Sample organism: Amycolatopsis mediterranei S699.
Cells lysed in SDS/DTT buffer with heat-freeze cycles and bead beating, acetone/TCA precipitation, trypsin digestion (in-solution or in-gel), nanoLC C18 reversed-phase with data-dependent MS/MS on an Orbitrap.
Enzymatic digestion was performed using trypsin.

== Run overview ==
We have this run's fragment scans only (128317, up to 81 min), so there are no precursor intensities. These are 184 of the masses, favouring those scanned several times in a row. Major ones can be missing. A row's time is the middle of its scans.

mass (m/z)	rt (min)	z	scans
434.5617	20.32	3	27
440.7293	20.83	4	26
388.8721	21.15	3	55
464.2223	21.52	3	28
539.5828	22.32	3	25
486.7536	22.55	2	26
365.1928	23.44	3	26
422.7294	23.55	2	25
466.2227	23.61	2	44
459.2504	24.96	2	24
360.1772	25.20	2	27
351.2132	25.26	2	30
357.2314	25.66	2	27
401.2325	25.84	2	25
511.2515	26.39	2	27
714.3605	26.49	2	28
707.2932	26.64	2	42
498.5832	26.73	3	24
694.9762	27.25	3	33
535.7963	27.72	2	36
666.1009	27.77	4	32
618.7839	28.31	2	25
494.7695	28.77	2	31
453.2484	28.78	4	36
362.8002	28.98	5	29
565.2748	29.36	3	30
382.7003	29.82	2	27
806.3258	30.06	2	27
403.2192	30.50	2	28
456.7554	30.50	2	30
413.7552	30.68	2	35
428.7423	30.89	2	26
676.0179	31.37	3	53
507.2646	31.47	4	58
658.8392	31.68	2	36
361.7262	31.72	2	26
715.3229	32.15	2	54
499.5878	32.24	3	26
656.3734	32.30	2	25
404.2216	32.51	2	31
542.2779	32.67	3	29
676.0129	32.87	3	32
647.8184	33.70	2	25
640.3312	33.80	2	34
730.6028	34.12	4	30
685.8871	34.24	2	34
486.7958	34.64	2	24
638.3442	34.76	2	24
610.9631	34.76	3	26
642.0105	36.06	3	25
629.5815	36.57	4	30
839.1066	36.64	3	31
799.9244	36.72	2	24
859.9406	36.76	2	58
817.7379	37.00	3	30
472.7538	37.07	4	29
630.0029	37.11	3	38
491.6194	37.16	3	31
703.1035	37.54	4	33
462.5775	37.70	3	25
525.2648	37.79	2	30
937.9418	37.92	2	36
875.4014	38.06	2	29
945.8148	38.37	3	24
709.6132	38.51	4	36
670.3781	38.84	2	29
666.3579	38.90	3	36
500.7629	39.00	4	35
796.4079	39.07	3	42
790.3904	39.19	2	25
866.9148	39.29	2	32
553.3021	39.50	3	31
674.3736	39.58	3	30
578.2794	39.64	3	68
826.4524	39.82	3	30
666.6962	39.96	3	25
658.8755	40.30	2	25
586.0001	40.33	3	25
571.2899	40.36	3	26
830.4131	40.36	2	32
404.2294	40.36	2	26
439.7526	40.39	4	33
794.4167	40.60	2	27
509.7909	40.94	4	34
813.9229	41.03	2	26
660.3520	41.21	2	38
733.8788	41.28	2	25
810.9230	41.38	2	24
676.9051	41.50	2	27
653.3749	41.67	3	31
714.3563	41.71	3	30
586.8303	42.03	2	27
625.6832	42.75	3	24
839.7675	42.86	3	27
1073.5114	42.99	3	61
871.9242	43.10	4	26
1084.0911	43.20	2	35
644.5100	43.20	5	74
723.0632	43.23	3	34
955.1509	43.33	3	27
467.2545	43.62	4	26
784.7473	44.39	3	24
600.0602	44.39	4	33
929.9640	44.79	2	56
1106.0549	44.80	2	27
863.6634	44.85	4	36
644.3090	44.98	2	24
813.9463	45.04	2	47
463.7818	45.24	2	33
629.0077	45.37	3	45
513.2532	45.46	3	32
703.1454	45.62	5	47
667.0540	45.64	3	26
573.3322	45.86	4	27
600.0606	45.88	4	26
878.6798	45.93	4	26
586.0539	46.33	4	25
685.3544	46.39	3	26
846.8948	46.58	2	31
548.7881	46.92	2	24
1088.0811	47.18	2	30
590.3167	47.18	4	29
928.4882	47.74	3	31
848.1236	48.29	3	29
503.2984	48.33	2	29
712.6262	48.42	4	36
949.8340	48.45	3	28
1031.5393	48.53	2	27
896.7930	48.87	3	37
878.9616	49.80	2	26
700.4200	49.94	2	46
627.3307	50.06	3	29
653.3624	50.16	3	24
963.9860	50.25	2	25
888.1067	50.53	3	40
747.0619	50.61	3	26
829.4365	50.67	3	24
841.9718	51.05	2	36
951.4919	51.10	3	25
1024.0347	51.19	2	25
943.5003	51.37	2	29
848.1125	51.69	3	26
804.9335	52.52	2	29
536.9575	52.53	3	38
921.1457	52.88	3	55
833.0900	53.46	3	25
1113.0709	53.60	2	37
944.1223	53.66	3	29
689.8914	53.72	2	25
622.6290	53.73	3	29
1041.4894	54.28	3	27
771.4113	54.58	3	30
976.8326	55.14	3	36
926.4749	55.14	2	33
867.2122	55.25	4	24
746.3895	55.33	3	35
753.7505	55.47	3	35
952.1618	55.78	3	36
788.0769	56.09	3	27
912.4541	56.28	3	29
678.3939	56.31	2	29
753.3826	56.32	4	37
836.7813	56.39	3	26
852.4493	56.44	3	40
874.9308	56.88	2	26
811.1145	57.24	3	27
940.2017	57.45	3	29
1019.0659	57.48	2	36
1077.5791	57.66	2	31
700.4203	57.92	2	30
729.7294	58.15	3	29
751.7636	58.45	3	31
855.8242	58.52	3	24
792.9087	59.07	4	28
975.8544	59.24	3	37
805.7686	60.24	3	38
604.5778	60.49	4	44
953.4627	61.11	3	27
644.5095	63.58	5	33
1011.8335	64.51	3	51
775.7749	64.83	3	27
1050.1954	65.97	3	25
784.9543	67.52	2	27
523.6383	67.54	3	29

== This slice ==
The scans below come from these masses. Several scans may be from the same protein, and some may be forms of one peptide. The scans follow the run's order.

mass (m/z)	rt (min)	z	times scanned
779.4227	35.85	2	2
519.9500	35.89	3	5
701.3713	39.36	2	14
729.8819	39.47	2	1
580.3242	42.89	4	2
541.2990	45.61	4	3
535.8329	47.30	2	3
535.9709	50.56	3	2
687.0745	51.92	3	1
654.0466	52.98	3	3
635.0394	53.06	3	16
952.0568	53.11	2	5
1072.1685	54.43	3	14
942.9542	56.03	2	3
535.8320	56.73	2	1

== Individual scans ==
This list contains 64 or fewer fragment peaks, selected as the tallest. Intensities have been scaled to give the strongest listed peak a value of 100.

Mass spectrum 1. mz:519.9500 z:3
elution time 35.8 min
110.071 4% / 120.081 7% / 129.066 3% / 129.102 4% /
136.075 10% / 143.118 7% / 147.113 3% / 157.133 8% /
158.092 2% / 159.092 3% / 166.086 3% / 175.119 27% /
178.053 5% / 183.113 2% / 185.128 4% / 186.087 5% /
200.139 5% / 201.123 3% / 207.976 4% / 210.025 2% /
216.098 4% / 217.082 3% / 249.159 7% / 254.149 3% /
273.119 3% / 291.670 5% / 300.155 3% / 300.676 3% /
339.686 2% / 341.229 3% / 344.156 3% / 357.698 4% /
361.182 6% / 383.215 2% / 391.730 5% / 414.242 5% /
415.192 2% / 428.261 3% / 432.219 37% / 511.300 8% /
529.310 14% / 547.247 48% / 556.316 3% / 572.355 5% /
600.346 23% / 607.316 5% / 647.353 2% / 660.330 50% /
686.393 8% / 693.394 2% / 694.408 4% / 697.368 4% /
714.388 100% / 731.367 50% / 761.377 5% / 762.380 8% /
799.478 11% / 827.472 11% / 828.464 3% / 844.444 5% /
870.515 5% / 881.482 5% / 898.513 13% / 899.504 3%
Assigned peaks: 157.133 (int. AI-CO); 158.092 (y1-NH3); 175.119 (y1); 183.113 (int. IS-H2O); 185.128 (int. AI); 186.087 (int. AN); 201.123 (int. IS); 273.119 (y2-NH3); 291.670 (b6-H2O++); 300.155 (int. ALD); 300.676 (b6++); 341.229 (b3); 344.156 (y3-NH3); 357.698 (b7++); 361.182 (y3); 414.242 (b8++); 415.192 (y4-NH3); 428.261 (b4); 432.219 (y4); 511.300 (b5-H2O); 529.310 (b5); 547.247 (y5); 572.355 (a6); 600.346 (b6); 660.330 (y6); 686.393 (a7); 697.368 (b7-NH3); 714.388 (b7); 731.367 (y7); 799.478 (a8); 827.472 (b8); 844.444 (y8); 870.515 (a9); 881.482 (b9-NH3); 898.513 (b9)
Hits: {"RAISTANIALDAADR": "99%"}
From: 2,3-bisphosphoglycerate-dependent phosphoglycerate mutase (gpmA, A0A9R0NQX3)

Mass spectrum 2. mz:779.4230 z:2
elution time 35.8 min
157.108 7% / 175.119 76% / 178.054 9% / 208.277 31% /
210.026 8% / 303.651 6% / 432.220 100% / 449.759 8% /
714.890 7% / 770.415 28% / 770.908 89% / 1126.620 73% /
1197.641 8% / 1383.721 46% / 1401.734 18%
Assigned peaks: 157.108 (y1-H2O); 175.119 (y1); 432.220 (y4); 449.759 (b9++); 770.415 (parent-H2O++); 770.908 (parent-NH3++); 1126.620 (b11); 1383.721 (b14); 1401.734 (y14)
Hits: {"RAISTANIALDAADR": "90%"}
From: 2,3-bisphosphoglycerate-dependent phosphoglycerate mutase (gpmA, A0A9R0NQX3)

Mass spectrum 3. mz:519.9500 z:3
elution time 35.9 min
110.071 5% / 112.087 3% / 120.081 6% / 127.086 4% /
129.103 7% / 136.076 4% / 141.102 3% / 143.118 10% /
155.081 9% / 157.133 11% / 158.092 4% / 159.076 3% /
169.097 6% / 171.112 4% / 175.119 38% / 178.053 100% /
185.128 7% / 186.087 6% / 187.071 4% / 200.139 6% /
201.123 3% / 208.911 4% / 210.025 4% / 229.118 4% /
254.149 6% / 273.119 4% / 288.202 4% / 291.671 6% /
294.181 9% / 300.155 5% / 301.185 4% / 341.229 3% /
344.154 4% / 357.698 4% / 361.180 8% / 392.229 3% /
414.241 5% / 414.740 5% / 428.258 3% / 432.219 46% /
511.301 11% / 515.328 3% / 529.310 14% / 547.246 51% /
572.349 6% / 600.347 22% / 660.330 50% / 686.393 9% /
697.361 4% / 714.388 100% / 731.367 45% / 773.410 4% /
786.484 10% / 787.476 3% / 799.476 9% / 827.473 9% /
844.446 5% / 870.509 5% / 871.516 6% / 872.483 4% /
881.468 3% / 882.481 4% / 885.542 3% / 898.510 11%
Same precursor as scan 1 and at about the same time. Shared peaks include scan 1's b9, y1, y3, y4, y5, y6, y7 and y8.
Assigned peaks: 112.087 (immonium R-NH3); 157.133 (int. AI-CO); 158.092 (y1-NH3); 159.076 (int. DA-CO); 175.119 (y1); 185.128 (int. AI); 186.087 (int. AN); 187.071 (int. DA); 201.123 (int. IS); 229.118 (int. LD); 273.119 (y2-NH3); 291.671 (b6-H2O++); 300.155 (int. ALD); 341.229 (b3); 344.154 (y3-NH3); 357.698 (b7++); 361.180 (y3); 414.241 (b8++); 414.740 (b8++ iso1); 428.258 (b4); 432.219 (y4); 511.301 (b5-H2O); 529.310 (b5); 547.246 (y5); 572.349 (a6); 600.347 (b6); 660.330 (y6); 686.393 (a7); 697.361 (b7-NH3); 714.388 (b7); 731.367 (y7); 799.476 (a8); 827.473 (b8); 844.446 (y8); 870.509 (a9); 898.510 (b9)
Hits: {"RAISTANIALDAADR": "99%"}
From: 2,3-bisphosphoglycerate-dependent phosphoglycerate mutase (gpmA, A0A9R0NQX3)

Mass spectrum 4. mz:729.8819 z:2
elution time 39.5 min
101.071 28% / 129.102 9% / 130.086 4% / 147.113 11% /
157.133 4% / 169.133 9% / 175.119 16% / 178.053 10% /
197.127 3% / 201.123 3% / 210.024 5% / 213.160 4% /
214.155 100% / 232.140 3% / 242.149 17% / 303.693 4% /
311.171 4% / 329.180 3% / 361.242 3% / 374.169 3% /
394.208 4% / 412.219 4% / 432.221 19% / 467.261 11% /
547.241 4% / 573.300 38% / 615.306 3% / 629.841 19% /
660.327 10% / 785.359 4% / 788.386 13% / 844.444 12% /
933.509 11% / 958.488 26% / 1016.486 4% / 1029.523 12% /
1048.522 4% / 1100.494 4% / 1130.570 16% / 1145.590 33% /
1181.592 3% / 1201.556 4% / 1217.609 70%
Against scan 1, the neutral mass is about 99.08 Da lighter. The peaks in common include that scan's y1, y4, y5, y6 and y8. Shifted by that mass: that scan's b3 to 242.149 (b2 here), b4 to 329.180 (b3 here), b7 to 615.306 (b6 here).
Assigned peaks: 101.071 (a1); 175.119 (y1); 201.123 (int. IS); 214.155 (a2); 242.149 (b2); 311.171 (b3-H2O); 329.180 (b3); 412.219 (b4-H2O); 432.221 (y4); 547.241 (y5); 615.306 (b6); 660.327 (y6); 844.444 (y8); 958.488 (y9); 1029.523 (y10); 1130.570 (y11); 1217.609 (y12)
Hits: {"[Carbamidomethyl]-AISTANIALDAADR": "65%"}
From: 2,3-bisphosphoglycerate-dependent phosphoglycerate mutase (gpmA, A0A9R0NQX3), if the peptide is right

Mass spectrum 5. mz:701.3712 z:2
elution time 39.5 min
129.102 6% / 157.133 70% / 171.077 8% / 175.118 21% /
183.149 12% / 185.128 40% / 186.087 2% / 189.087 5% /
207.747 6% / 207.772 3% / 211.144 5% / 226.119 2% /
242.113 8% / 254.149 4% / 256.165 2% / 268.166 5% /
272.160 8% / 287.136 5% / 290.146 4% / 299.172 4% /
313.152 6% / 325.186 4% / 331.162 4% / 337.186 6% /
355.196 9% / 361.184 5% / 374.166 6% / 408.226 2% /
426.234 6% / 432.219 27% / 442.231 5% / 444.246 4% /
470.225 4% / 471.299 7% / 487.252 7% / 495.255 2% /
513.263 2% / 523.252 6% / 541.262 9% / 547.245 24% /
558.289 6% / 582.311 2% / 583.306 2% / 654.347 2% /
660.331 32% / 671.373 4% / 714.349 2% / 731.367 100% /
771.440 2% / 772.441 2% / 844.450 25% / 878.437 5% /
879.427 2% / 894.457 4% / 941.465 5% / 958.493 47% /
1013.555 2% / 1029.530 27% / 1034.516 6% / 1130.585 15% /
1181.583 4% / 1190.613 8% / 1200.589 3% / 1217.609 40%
Against scan 1, this peptide measures about 156.10 Da lighter. Recurring here: that scan's y1, y3, y4, y5, y6, y7 and y8. Moved by the same mass: scan 1's b3 to 185.128 (b2 here), b4 to 272.160 (b3 here), b6 to 444.246 (b5 here), b7 to 558.289 (b6 here), b8 to 671.373 (b7 here).
Assigned peaks: 157.133 (a2); 171.077 (int. ST-H2O); 175.118 (y1); 185.128 (b2); 186.087 (int. AN); 189.087 (int. ST); 254.149 (b3-H2O); 272.160 (b3); 287.136 (int. TAN); 290.146 (y2); 299.172 (int. ANI); 355.196 (b4-H2O); 361.184 (y3); 374.166 (int. STAN); 426.234 (b5-H2O); 432.219 (y4); 444.246 (b5); 541.262 (b6-NH3); 547.245 (y5); 558.289 (b6); 654.347 (b7-NH3); 660.331 (y6); 671.373 (b7); 731.367 (y7); 844.450 (y8); 941.465 (y9-NH3); 958.493 (y9); 1029.530 (y10); 1130.585 (y11); 1200.589 (y12-NH3); 1217.609 (y12)
Hits: {"AISTANIALDAADR": "99%"}
From: 2,3-bisphosphoglycerate-dependent phosphoglycerate mutase (gpmA, A0A9R0NQX3)

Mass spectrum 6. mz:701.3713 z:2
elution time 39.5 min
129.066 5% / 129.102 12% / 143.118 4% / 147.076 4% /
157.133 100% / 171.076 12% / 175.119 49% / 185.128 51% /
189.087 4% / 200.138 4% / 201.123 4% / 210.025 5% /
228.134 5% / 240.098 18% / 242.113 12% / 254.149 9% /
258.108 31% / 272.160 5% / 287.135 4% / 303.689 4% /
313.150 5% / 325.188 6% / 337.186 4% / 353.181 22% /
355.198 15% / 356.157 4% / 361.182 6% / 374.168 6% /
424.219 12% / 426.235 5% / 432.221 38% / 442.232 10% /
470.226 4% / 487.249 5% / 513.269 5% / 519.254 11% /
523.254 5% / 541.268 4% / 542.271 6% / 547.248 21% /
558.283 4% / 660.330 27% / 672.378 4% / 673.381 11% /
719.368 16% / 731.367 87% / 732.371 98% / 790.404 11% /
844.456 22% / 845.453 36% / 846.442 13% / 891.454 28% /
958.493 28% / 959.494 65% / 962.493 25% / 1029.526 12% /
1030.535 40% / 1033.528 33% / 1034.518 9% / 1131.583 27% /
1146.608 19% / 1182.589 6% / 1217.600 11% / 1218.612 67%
The same precursor as scan 5 and at about the same time. The peaks in common include that scan's y4, y5, y6, y7, y8, y9, y10 and y12.
Assigned peaks: 157.133 (a2); 175.119 (y1); 185.128 (b2); 254.149 (b3-H2O); 258.108 (int. DAA); 272.160 (b3); 287.135 (int. TAN); 355.198 (b4-H2O); 361.182 (y3); 374.168 (int. STAN); 426.235 (b5-H2O); 432.221 (y4); 547.248 (y5); 558.283 (b6); 660.330 (y6); 731.367 (y7); 844.456 (y8); 958.493 (y9); 1029.526 (y10); 1217.600 (y12)
Hits: {"AISTANIALDAADR": "99%"}
From: 2,3-bisphosphoglycerate-dependent phosphoglycerate mutase (gpmA, A0A9R0NQX3)

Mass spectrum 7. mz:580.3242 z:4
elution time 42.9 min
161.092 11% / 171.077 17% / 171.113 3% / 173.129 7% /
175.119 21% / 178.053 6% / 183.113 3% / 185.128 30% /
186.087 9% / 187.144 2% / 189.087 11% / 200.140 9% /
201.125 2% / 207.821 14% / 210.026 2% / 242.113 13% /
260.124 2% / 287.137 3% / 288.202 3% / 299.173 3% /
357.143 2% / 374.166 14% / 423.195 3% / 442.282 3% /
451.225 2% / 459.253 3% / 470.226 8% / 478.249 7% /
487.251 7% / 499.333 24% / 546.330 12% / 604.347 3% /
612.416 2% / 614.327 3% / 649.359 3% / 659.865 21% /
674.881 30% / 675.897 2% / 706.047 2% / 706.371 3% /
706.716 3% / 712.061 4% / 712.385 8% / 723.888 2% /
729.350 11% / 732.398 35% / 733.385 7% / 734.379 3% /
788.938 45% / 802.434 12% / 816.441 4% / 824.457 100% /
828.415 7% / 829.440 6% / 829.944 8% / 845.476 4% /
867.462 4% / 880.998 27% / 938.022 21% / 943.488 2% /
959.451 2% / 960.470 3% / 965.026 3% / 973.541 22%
Assigned peaks: 161.092 (int. ST-CO); 171.077 (int. ST-H2O); 173.129 (int. IS-CO); 175.119 (y1); 183.113 (int. IS-H2O); 185.128 (b2); 186.087 (int. AN); 189.087 (int. ST); 201.125 (int. IS); 242.113 (int. STA-H2O); 260.124 (int. STA); 287.137 (int. TAN); 299.173 (int. ANI); 374.166 (int. STAN); 499.333 (y4); 546.330 (y8++); 612.416 (y5); 649.359 (y17+++); 674.881 (y11++); 712.061 (y19+++); 723.888 (y12-NH3++); 732.398 (y12++); 788.938 (y13++); 824.457 (y14++); 880.998 (y15++); 938.022 (y16++); 965.026 (y17-NH3++); 973.541 (y17++)
Hits: {"AISTANIALDAADRHWIPVKR": "99%"}
From: 2,3-bisphosphoglycerate-dependent phosphoglycerate mutase (gpmA, A0A9R0NQX3)

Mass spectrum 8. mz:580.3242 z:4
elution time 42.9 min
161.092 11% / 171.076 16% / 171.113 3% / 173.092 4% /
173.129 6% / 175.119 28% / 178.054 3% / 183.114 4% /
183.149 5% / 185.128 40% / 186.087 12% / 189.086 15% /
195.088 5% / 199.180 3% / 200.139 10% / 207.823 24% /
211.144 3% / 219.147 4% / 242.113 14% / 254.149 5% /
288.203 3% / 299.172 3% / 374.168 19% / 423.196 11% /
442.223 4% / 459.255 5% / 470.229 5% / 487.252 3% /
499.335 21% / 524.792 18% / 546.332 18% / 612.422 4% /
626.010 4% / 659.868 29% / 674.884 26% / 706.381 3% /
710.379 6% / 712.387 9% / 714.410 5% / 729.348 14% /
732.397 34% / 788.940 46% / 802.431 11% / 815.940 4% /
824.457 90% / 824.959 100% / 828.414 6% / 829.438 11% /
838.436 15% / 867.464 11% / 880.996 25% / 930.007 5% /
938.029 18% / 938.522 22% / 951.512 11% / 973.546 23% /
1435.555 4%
The same precursor as scan 7 and at about the same time. Shared peaks include scan 7's y8++, y11++, y12++, y13++, y14++, y15++, y16++ and y17++.
Assigned peaks: 161.092 (int. ST-CO); 171.076 (int. ST-H2O); 173.092 (int. TA); 175.119 (y1); 183.149 (int. IP-CO); 185.128 (b2); 186.087 (int. AN); 189.086 (int. ST); 211.144 (int. IP); 254.149 (b3-H2O); 299.172 (int. ANI); 374.168 (int. STAN); 499.335 (y4); 546.332 (y8++); 612.422 (y5); 674.884 (y11++); 732.397 (y12++); 788.940 (y13++); 815.940 (y14-NH3++); 824.457 (y14++); 824.959 (y14++ iso1); 880.996 (y15++); 938.029 (y16++); 938.522 (y16++ iso1); 973.546 (y17++)
Hits: {"AISTANIALDAADRHWIPVKR": "99%"}
From: 2,3-bisphosphoglycerate-dependent phosphoglycerate mutase (gpmA, A0A9R0NQX3)

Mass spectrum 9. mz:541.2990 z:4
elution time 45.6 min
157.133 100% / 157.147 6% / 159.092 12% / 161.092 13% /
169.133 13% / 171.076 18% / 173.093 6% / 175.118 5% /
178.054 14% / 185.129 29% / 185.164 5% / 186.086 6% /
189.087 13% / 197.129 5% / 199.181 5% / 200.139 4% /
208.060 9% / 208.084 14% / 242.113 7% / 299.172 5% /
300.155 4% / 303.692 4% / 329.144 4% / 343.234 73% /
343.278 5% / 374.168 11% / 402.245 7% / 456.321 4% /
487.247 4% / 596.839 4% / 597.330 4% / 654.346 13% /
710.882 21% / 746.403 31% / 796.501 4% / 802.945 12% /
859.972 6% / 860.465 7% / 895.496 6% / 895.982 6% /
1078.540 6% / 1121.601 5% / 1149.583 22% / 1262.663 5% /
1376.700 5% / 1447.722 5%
Compared with scan 7, the neutral mass is about 156.10 Da lighter. Recurring here: scan 7's b2. Moved by the same mass, divided by the ion's charge: scan 7's y4 to 343.234 (y3 here), y5 to 456.321 (y4 here), y11++ to 596.839 (y10++ here), y12++ to 654.346 (y11++ here), y13++ to 710.882 (y12++ here).
Assigned peaks: 157.133 (a2); 159.092 (immonium W); 161.092 (int. ST-CO); 169.133 (int. PV-CO); 171.076 (int. ST-H2O); 173.093 (int. TA); 185.129 (b2); 186.086 (int. AN); 189.087 (int. ST); 197.129 (int. PV); 299.172 (int. ANI); 300.155 (int. ALD); 343.234 (y3); 374.168 (int. STAN); 456.321 (y4); 596.839 (y10++); 597.330 (y16+++); 654.346 (y11++); 710.882 (y12++); 746.403 (y13++); 802.945 (y14++); 859.972 (y15++); 895.496 (y16++); 1121.601 (y9)
Hits: {"AISTANIALDAADRHWIPVK": "99%"}
From: 2,3-bisphosphoglycerate-dependent phosphoglycerate mutase (gpmA, A0A9R0NQX3)

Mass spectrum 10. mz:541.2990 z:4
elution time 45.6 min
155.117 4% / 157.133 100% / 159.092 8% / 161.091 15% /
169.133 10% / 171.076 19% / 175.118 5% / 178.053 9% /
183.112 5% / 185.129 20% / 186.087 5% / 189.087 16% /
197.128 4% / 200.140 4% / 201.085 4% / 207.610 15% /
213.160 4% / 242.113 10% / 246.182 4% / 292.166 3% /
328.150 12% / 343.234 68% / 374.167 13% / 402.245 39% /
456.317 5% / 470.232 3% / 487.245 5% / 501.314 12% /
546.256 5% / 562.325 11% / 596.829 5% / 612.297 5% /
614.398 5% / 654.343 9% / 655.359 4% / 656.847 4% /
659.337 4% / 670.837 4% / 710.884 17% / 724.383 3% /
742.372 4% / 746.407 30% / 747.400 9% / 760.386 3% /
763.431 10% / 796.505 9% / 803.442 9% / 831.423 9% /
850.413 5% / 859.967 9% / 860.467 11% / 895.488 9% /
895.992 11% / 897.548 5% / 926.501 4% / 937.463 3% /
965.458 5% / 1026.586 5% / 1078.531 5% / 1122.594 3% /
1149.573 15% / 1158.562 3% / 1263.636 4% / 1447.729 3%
The same precursor as scan 9 and at about the same time. Shared peaks include scan 9's y3, y4, y10++, y11++, y12++, y13++, y15++ and y16++.
Assigned peaks: 157.133 (a2); 159.092 (immonium W); 161.091 (int. ST-CO); 169.133 (int. PV-CO); 171.076 (int. ST-H2O); 185.129 (b2); 186.087 (int. AN); 189.087 (int. ST); 197.128 (int. PV); 246.182 (y2); 343.234 (y3); 374.167 (int. STAN); 456.317 (y4); 596.829 (y10++); 654.343 (y11++); 710.884 (y12++); 746.407 (y13++); 859.967 (y15++); 860.467 (y15++ iso1); 895.488 (y16++); 895.992 (y16++ iso1)
Hits: {"AISTANIALDAADRHWIPVK": "99%"}
From: 2,3-bisphosphoglycerate-dependent phosphoglycerate mutase (gpmA, A0A9R0NQX3)

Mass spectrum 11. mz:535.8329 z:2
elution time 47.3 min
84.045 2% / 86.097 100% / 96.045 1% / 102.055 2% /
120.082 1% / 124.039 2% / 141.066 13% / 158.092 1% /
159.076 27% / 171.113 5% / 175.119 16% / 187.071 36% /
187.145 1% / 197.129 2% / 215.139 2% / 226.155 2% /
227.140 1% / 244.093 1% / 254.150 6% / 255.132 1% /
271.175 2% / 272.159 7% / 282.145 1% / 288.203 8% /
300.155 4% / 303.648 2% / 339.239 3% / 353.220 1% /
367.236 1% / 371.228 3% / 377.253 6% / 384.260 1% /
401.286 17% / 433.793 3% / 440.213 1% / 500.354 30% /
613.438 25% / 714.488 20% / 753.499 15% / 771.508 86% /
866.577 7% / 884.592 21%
Assigned peaks: 84.045 (immonium E-H2O); 86.097 (immonium L/I); 102.055 (immonium E); 158.092 (y1-NH3); 159.076 (a2); 171.113 (int. IG); 175.119 (y1); 187.071 (b2); 187.145 (int. TL-CO); 197.129 (int. TL-H2O); 215.139 (int. TL); 271.175 (y2-NH3); 272.159 (a3); 282.145 (b3-H2O); 288.203 (y2); 300.155 (b3); 371.228 (int. GTLV); 377.253 (y7-H2O++); 384.260 (y3-NH3); 401.286 (y3); 433.793 (y8-H2O++); 440.213 (b5-H2O); 500.354 (y4); 613.438 (y5); 714.488 (y6); 753.499 (y7-H2O); 771.508 (y7); 866.577 (y8-H2O); 884.592 (y8)
Hits: {"GEIGTLVLLR": "99%"}
From: 2,3-bisphosphoglycerate-dependent phosphoglycerate mutase (gpmA, A0A9R0NQX3)

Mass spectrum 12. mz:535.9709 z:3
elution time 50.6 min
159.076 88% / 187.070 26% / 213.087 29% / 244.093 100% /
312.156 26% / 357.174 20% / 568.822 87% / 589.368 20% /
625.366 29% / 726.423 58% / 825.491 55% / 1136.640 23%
Assigned peaks: 159.076 (a2); 187.070 (b2); 213.087 (int. PD); 244.093 (b3); 312.156 (int. PDV); 357.174 (b4); 568.822 (y10++); 589.368 (y5); 625.366 (y11++); 726.423 (y6); 825.491 (y7); 1136.640 (y10)
Hits: {"DAGLLPDVVHTSLLR": "99%"}
From: 2,3-bisphosphoglycerate-dependent phosphoglycerate mutase (gpmA, A0A9R0NQX3)

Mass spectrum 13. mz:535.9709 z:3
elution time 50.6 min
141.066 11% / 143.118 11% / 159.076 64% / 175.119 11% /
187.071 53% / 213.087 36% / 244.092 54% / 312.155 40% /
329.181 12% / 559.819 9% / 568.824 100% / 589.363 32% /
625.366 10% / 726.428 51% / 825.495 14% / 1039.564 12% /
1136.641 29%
The same precursor as scan 12 and at about the same time. Recurring here: scan 12's b2, b3, y5, y6, y7, y10, y10++ and y11++.
Assigned peaks: 159.076 (a2); 175.119 (y1); 187.071 (b2); 213.087 (int. PD); 244.092 (b3); 312.155 (int. PDV); 559.819 (y10-H2O++); 568.824 (y10++); 589.363 (y5); 625.366 (y11++); 726.428 (y6); 825.495 (y7); 1136.641 (y10)
Hits: {"DAGLLPDVVHTSLLR": "99%"}
From: 2,3-bisphosphoglycerate-dependent phosphoglycerate mutase (gpmA, A0A9R0NQX3)

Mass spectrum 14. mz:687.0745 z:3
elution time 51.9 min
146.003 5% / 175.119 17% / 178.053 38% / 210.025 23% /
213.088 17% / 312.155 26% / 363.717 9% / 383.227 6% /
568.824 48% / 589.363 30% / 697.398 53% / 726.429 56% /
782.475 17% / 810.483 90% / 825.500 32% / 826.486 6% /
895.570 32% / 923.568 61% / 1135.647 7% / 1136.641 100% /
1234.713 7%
Relative to scan 12, the neutral mass is about 453.31 Da heavier. Shared peaks include that scan's y5, y6, y7, y10 and y10++. Shifted by that mass: scan 12's b3 to 697.398 (b7 here), b4 to 810.483 (b8 here).
Assigned peaks: 175.119 (y1); 213.088 (int. PD); 312.155 (int. PDV); 363.717 (y6++); 568.824 (y10++); 589.363 (y5); 697.398 (b7); 726.429 (y6); 810.483 (b8); 825.500 (y7); 895.570 (a9); 923.568 (b9); 1135.647 (b11); 1136.641 (y10); 1234.713 (b12)
Hits: {"RLLADAGLLPDVVHTSLLR": "90%"}
From: 2,3-bisphosphoglycerate-dependent phosphoglycerate mutase (gpmA, A0A9R0NQX3)

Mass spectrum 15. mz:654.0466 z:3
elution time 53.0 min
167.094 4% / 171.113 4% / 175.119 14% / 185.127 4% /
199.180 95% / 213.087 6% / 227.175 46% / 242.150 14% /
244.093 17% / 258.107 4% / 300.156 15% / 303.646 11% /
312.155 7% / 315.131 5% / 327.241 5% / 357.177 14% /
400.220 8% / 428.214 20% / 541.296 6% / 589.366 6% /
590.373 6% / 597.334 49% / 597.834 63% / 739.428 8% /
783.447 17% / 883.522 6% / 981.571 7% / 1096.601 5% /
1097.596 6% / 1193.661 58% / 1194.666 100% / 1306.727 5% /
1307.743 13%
Against scan 13, the neutral mass is about 354.23 Da heavier. The peaks in common include that scan's y1 and y5. Shifted by that mass: that scan's b2 to 541.296 (b6 here).
Assigned peaks: 171.113 (int. GL); 175.119 (y1); 185.127 (int. LA); 199.180 (a2); 213.087 (int. PD); 227.175 (b2); 242.150 (int. AGL); 244.093 (int. DAG); 258.107 (int. ADA); 300.156 (int. LAD); 312.155 (int. PDV); 315.131 (int. ADAG); 357.177 (int. DAGL); 541.296 (b6); 589.366 (y5); 597.334 (y10++); 597.834 (y10++ iso1); 783.447 (y6); 981.571 (y8); 1096.601 (y9); 1097.596 (y9 iso1); 1193.661 (y10)
Hits: {"LLADAGLLPDVVH[Carbamidomethyl]TSLLR": "90%"}
From: 2,3-bisphosphoglycerate-dependent phosphoglycerate mutase (gpmA, A0A9R0NQX3)

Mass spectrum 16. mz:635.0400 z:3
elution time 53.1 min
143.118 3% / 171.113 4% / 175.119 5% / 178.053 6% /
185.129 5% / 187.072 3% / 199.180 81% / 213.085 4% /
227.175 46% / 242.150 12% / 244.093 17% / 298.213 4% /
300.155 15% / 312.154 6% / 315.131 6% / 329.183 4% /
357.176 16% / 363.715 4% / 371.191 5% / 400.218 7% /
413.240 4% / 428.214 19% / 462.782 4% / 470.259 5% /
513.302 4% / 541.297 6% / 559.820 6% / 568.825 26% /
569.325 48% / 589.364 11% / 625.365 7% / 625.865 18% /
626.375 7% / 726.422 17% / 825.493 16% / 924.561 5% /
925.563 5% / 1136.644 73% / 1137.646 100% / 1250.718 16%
Relative to scan 15, the neutral mass is about 57.02 Da lighter. Shared peaks include that scan's b2, b6, y1 and y5. Shifted by that mass, divided by the ion's charge: that scan's y6 to 726.422, y8 to 924.561, y10 to 1136.644, y10++ to 568.825.
Assigned peaks: 143.118 (int. GL-CO); 171.113 (int. GL); 175.119 (y1); 185.129 (int. LA); 187.072 (int. AD); 199.180 (a2); 213.085 (int. PD); 227.175 (b2); 242.150 (int. AGL); 244.093 (int. DAG); 298.213 (b3); 300.155 (int. LAD); 312.154 (int. PDV); 315.131 (int. ADAG); 357.176 (int. DAGL); 363.715 (y6++); 371.191 (int. LADA); 413.240 (b4); 462.782 (y8++); 513.302 (a6); 541.297 (b6); 559.820 (y10-H2O++); 568.825 (y10++); 589.364 (y5); 625.365 (y11++); 726.422 (y6); 825.493 (y7); 924.561 (y8); 925.563 (y8 iso1); 1136.644 (y10); 1137.646 (y10 iso1)
Hits: {"LLADAGLLPDVVHTSLLR": "99%"}
From: 2,3-bisphosphoglycerate-dependent phosphoglycerate mutase (gpmA, A0A9R0NQX3)

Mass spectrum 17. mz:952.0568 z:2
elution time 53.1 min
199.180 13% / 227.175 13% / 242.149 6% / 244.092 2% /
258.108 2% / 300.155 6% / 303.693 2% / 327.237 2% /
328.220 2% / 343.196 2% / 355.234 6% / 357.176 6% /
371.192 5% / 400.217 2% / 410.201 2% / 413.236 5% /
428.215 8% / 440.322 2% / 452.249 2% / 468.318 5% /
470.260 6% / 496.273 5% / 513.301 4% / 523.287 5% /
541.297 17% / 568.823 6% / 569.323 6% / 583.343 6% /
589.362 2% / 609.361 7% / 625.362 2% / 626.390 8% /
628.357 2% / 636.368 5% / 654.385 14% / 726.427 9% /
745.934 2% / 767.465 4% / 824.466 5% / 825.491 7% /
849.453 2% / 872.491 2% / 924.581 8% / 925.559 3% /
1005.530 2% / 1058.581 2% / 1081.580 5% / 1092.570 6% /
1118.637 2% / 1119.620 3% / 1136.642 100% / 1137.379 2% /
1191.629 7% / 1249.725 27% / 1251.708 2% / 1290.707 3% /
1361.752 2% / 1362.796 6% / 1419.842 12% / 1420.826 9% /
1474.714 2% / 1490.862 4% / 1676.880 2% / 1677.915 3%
The same neutral mass as scan 16, at another charge and at about the same time. Recurring here: that scan's b4, b6, y5, y6, y7, y10, y10++ and y11++.
Assigned peaks: 199.180 (a2); 227.175 (b2); 242.149 (int. AGL); 244.092 (int. DAG); 258.108 (int. ADA); 300.155 (int. LAD); 355.234 (int. AGLL); 357.176 (int. DAGL); 371.192 (int. LADA); 413.236 (b4); 513.301 (a6); 523.287 (b6-H2O); 541.297 (b6); 568.823 (y10++); 569.323 (y10++ iso1); 589.362 (y5); 625.362 (y11++); 626.390 (a7); 636.368 (b7-H2O); 654.385 (b7); 726.427 (y6); 745.934 (y14++); 767.465 (b8); 825.491 (y7); 1118.637 (y10-H2O); 1119.620 (y10-NH3); 1136.642 (y10); 1249.725 (y11); 1362.796 (y12); 1419.842 (y13); 1490.862 (y14)
Hits: {"LLADAGLLPDVVHTSLLR": "99%"}
From: 2,3-bisphosphoglycerate-dependent phosphoglycerate mutase (gpmA, A0A9R0NQX3)

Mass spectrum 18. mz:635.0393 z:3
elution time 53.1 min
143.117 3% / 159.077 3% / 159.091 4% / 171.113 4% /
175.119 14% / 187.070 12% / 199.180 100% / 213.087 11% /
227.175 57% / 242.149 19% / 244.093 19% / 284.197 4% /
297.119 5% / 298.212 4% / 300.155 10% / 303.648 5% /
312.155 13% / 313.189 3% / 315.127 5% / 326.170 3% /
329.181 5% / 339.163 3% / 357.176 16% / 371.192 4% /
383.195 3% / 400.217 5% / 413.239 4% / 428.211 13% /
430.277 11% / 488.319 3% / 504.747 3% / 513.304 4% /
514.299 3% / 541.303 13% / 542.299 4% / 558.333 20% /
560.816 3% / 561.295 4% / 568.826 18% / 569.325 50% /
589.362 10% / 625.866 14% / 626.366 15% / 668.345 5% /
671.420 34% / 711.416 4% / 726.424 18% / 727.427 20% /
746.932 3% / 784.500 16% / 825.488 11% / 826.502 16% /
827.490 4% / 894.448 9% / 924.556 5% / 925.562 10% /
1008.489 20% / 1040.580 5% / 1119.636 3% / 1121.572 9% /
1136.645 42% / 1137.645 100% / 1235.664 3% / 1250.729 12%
The same precursor as scan 16 and at about the same time. Shared peaks include that scan's b6, y1, y5, y6, y7, y8, y10 and y10++.
Assigned peaks: 175.119 (y1); 199.180 (a2); 227.175 (b2); 242.149 (int. AGL); 244.093 (int. DAG); 284.197 (int. GLL); 298.212 (b3); 300.155 (int. LAD); 312.155 (int. PDV); 315.127 (int. ADAG); 326.170 (int. LPD); 357.176 (int. DAGL); 371.192 (int. LADA); 413.239 (b4); 488.319 (y4); 513.304 (a6); 541.303 (b6); 568.826 (y10++); 589.362 (y5); 726.424 (y6); 825.488 (y7); 924.556 (y8); 1136.645 (y10)
Hits: {"LLADAGLLPDVVHTSLLR": "99%"}
From: 2,3-bisphosphoglycerate-dependent phosphoglycerate mutase (gpmA, A0A9R0NQX3)

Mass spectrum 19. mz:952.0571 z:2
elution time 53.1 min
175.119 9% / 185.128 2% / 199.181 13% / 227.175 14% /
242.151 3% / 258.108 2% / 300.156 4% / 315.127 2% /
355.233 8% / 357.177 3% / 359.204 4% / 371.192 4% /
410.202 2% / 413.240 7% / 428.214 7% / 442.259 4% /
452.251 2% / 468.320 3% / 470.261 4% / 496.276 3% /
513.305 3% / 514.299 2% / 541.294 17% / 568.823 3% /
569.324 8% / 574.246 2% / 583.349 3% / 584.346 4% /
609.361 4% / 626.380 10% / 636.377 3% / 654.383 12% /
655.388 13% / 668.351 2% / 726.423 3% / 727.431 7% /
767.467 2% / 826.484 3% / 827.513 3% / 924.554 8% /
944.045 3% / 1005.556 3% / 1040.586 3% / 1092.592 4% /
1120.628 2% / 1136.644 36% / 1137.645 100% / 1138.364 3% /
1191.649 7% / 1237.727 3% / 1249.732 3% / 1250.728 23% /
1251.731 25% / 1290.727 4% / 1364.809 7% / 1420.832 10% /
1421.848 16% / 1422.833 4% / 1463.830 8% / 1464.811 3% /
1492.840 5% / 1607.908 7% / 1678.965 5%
Same precursor as scan 17 and at about the same time. The peaks in common include scan 17's b4, b6, b7, b8, y6, y10, y10++ and y11.
Assigned peaks: 175.119 (y1); 199.181 (a2); 227.175 (b2); 242.151 (int. AGL); 258.108 (int. ADA); 300.156 (int. LAD); 355.233 (int. AGLL); 357.177 (int. DAGL); 371.192 (int. LADA); 413.240 (b4); 513.305 (a6); 541.294 (b6); 568.823 (y10++); 636.377 (b7-H2O); 654.383 (b7); 726.423 (y6); 767.467 (b8); 924.554 (y8); 1136.644 (y10); 1249.732 (y11)
Hits: {"LLADAGLLPDVVHTSLLR": "85%"}
From: 2,3-bisphosphoglycerate-dependent phosphoglycerate mutase (gpmA, A0A9R0NQX3)

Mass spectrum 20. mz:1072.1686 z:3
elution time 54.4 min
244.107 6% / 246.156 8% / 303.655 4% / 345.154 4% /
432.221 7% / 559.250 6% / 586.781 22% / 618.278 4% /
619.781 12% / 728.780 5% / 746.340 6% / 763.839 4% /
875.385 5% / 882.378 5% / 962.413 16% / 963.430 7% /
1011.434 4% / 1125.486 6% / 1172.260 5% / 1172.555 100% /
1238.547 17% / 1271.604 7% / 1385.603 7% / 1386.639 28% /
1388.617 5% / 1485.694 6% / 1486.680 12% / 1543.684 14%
Assigned peaks: 244.107 (int. GW); 246.156 (y2); 345.154 (int. TGW); 432.221 (y4); 586.781 (y11++); 618.278 (y6); 619.781 (b11++); 746.340 (y7); 763.839 (b14-NH3++); 875.385 (y8); 882.378 (b8); 962.413 (y9); 963.430 (b17-H2O++); 1011.434 (b9); 1125.486 (b10); 1172.555 (y11); 1238.547 (b11); 1271.604 (y12); 1385.603 (b12); 1386.639 (y13); 1485.694 (y14); 1486.680 (b13); 1543.684 (b14)
Hits: {"HGQSTWNAENLFTGWVDVPLSEQGEGEAR": "99%"}
From: 2,3-bisphosphoglycerate-dependent phosphoglycerate mutase (gpmA, A0A9R0NQX3)

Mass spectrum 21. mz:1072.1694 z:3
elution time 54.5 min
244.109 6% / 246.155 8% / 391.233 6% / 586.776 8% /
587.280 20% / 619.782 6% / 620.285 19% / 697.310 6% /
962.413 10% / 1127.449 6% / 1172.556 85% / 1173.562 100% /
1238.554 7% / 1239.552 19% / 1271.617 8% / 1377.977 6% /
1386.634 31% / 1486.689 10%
Same precursor as scan 20 and at about the same time. The peaks in common include scan 20's b11++, b13, y2, y9, y11, y11++, y12 and y13.
Assigned peaks: 244.109 (int. GW); 246.155 (y2); 586.776 (y11++); 619.782 (b11++); 697.310 (b6); 962.413 (y9); 1172.556 (y11); 1173.562 (y11 iso1); 1238.554 (b11); 1271.617 (y12); 1386.634 (y13); 1486.689 (b13)
Hits: {"HGQSTWNAENLFTGWVDVPLSEQGEGEAR": "90%"}
From: 2,3-bisphosphoglycerate-dependent phosphoglycerate mutase (gpmA, A0A9R0NQX3)

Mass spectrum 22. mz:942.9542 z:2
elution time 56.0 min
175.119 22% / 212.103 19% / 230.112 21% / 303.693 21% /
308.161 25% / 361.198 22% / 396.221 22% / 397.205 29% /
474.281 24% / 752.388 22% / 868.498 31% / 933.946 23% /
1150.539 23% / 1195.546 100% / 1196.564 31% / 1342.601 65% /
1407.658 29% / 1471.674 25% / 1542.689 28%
Assigned peaks: 175.119 (y1); 212.103 (b2-H2O); 230.112 (b2); 361.198 (y2); 396.221 (b4-H2O); 397.205 (b4-NH3); 474.281 (y3); 752.388 (y5); 933.946 (parent-H2O++); 1195.546 (y9); 1342.601 (y10); 1471.674 (y11); 1542.689 (y12)
Hits: {"QTLAEFGEEQFMLWR": "99%"}
From: 2,3-bisphosphoglycerate-dependent phosphoglycerate mutase (gpmA, A0A9R0NQX3)

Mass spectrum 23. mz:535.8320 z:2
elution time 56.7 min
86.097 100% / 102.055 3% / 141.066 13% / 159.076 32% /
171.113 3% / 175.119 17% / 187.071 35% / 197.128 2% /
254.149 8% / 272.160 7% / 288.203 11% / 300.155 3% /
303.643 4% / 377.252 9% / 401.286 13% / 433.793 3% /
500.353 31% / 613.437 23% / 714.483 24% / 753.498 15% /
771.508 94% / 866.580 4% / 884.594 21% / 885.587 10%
Same precursor as scan 11, but 9 min later. Recurring here: that scan's y1, y2, y3, y4, y5, y6, y7 and y8.
Assigned peaks: 86.097 (immonium L/I); 102.055 (immonium E); 159.076 (a2); 171.113 (int. IG); 175.119 (y1); 187.071 (b2); 272.160 (a3); 288.203 (y2); 300.155 (b3); 377.252 (y7-H2O++); 401.286 (y3); 433.793 (y8-H2O++); 500.353 (y4); 613.437 (y5); 714.483 (y6); 753.498 (y7-H2O); 771.508 (y7); 866.580 (y8-H2O); 884.594 (y8)
Hits: {"GEIGTLVLLR": "99%"}
From: 2,3-bisphosphoglycerate-dependent phosphoglycerate mutase (gpmA, A0A9R0NQX3)

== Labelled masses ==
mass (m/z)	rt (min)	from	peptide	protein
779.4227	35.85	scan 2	RAISTANIALDAADR	gpmA
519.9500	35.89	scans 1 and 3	RAISTANIALDAADR	gpmA
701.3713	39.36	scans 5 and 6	AISTANIALDAADR	gpmA
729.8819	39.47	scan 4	[Carbamidomethyl]-AISTANIALDAADR (uncertain)	gpmA, if the peptide is right
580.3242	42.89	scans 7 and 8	AISTANIALDAADRHWIPVKR	gpmA
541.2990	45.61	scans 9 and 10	AISTANIALDAADRHWIPVK	gpmA
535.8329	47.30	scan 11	GEIGTLVLLR	gpmA
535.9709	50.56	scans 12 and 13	DAGLLPDVVHTSLLR	gpmA
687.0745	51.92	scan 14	RLLADAGLLPDVVHTSLLR	gpmA
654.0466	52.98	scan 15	LLADAGLLPDVVH[Carbamidomethyl]TSLLR	gpmA
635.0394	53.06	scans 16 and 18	LLADAGLLPDVVHTSLLR	gpmA
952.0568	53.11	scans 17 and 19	LLADAGLLPDVVHTSLLR	gpmA
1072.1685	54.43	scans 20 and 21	HGQSTWNAENLFTGWVDVPLSEQGEGEAR	gpmA
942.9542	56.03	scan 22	QTLAEFGEEQFMLWR	gpmA
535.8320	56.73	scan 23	GEIGTLVLLR	gpmA

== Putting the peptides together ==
- Scans 1, 2, 3, 5, 6, 7, 8, 9, 10, 11, 12, 13, 14, 15, 16, 17, 18, 19, 20, 21, 22 and 23: 10 peptides of 2,3-bisphosphoglycerate-dependent phosphoglycerate mutase (gpmA, A0A9R0NQX3). These scans cover residues 2-40, 44-84 and 103-117 of its 249 residues. Scan 4 may belong here too.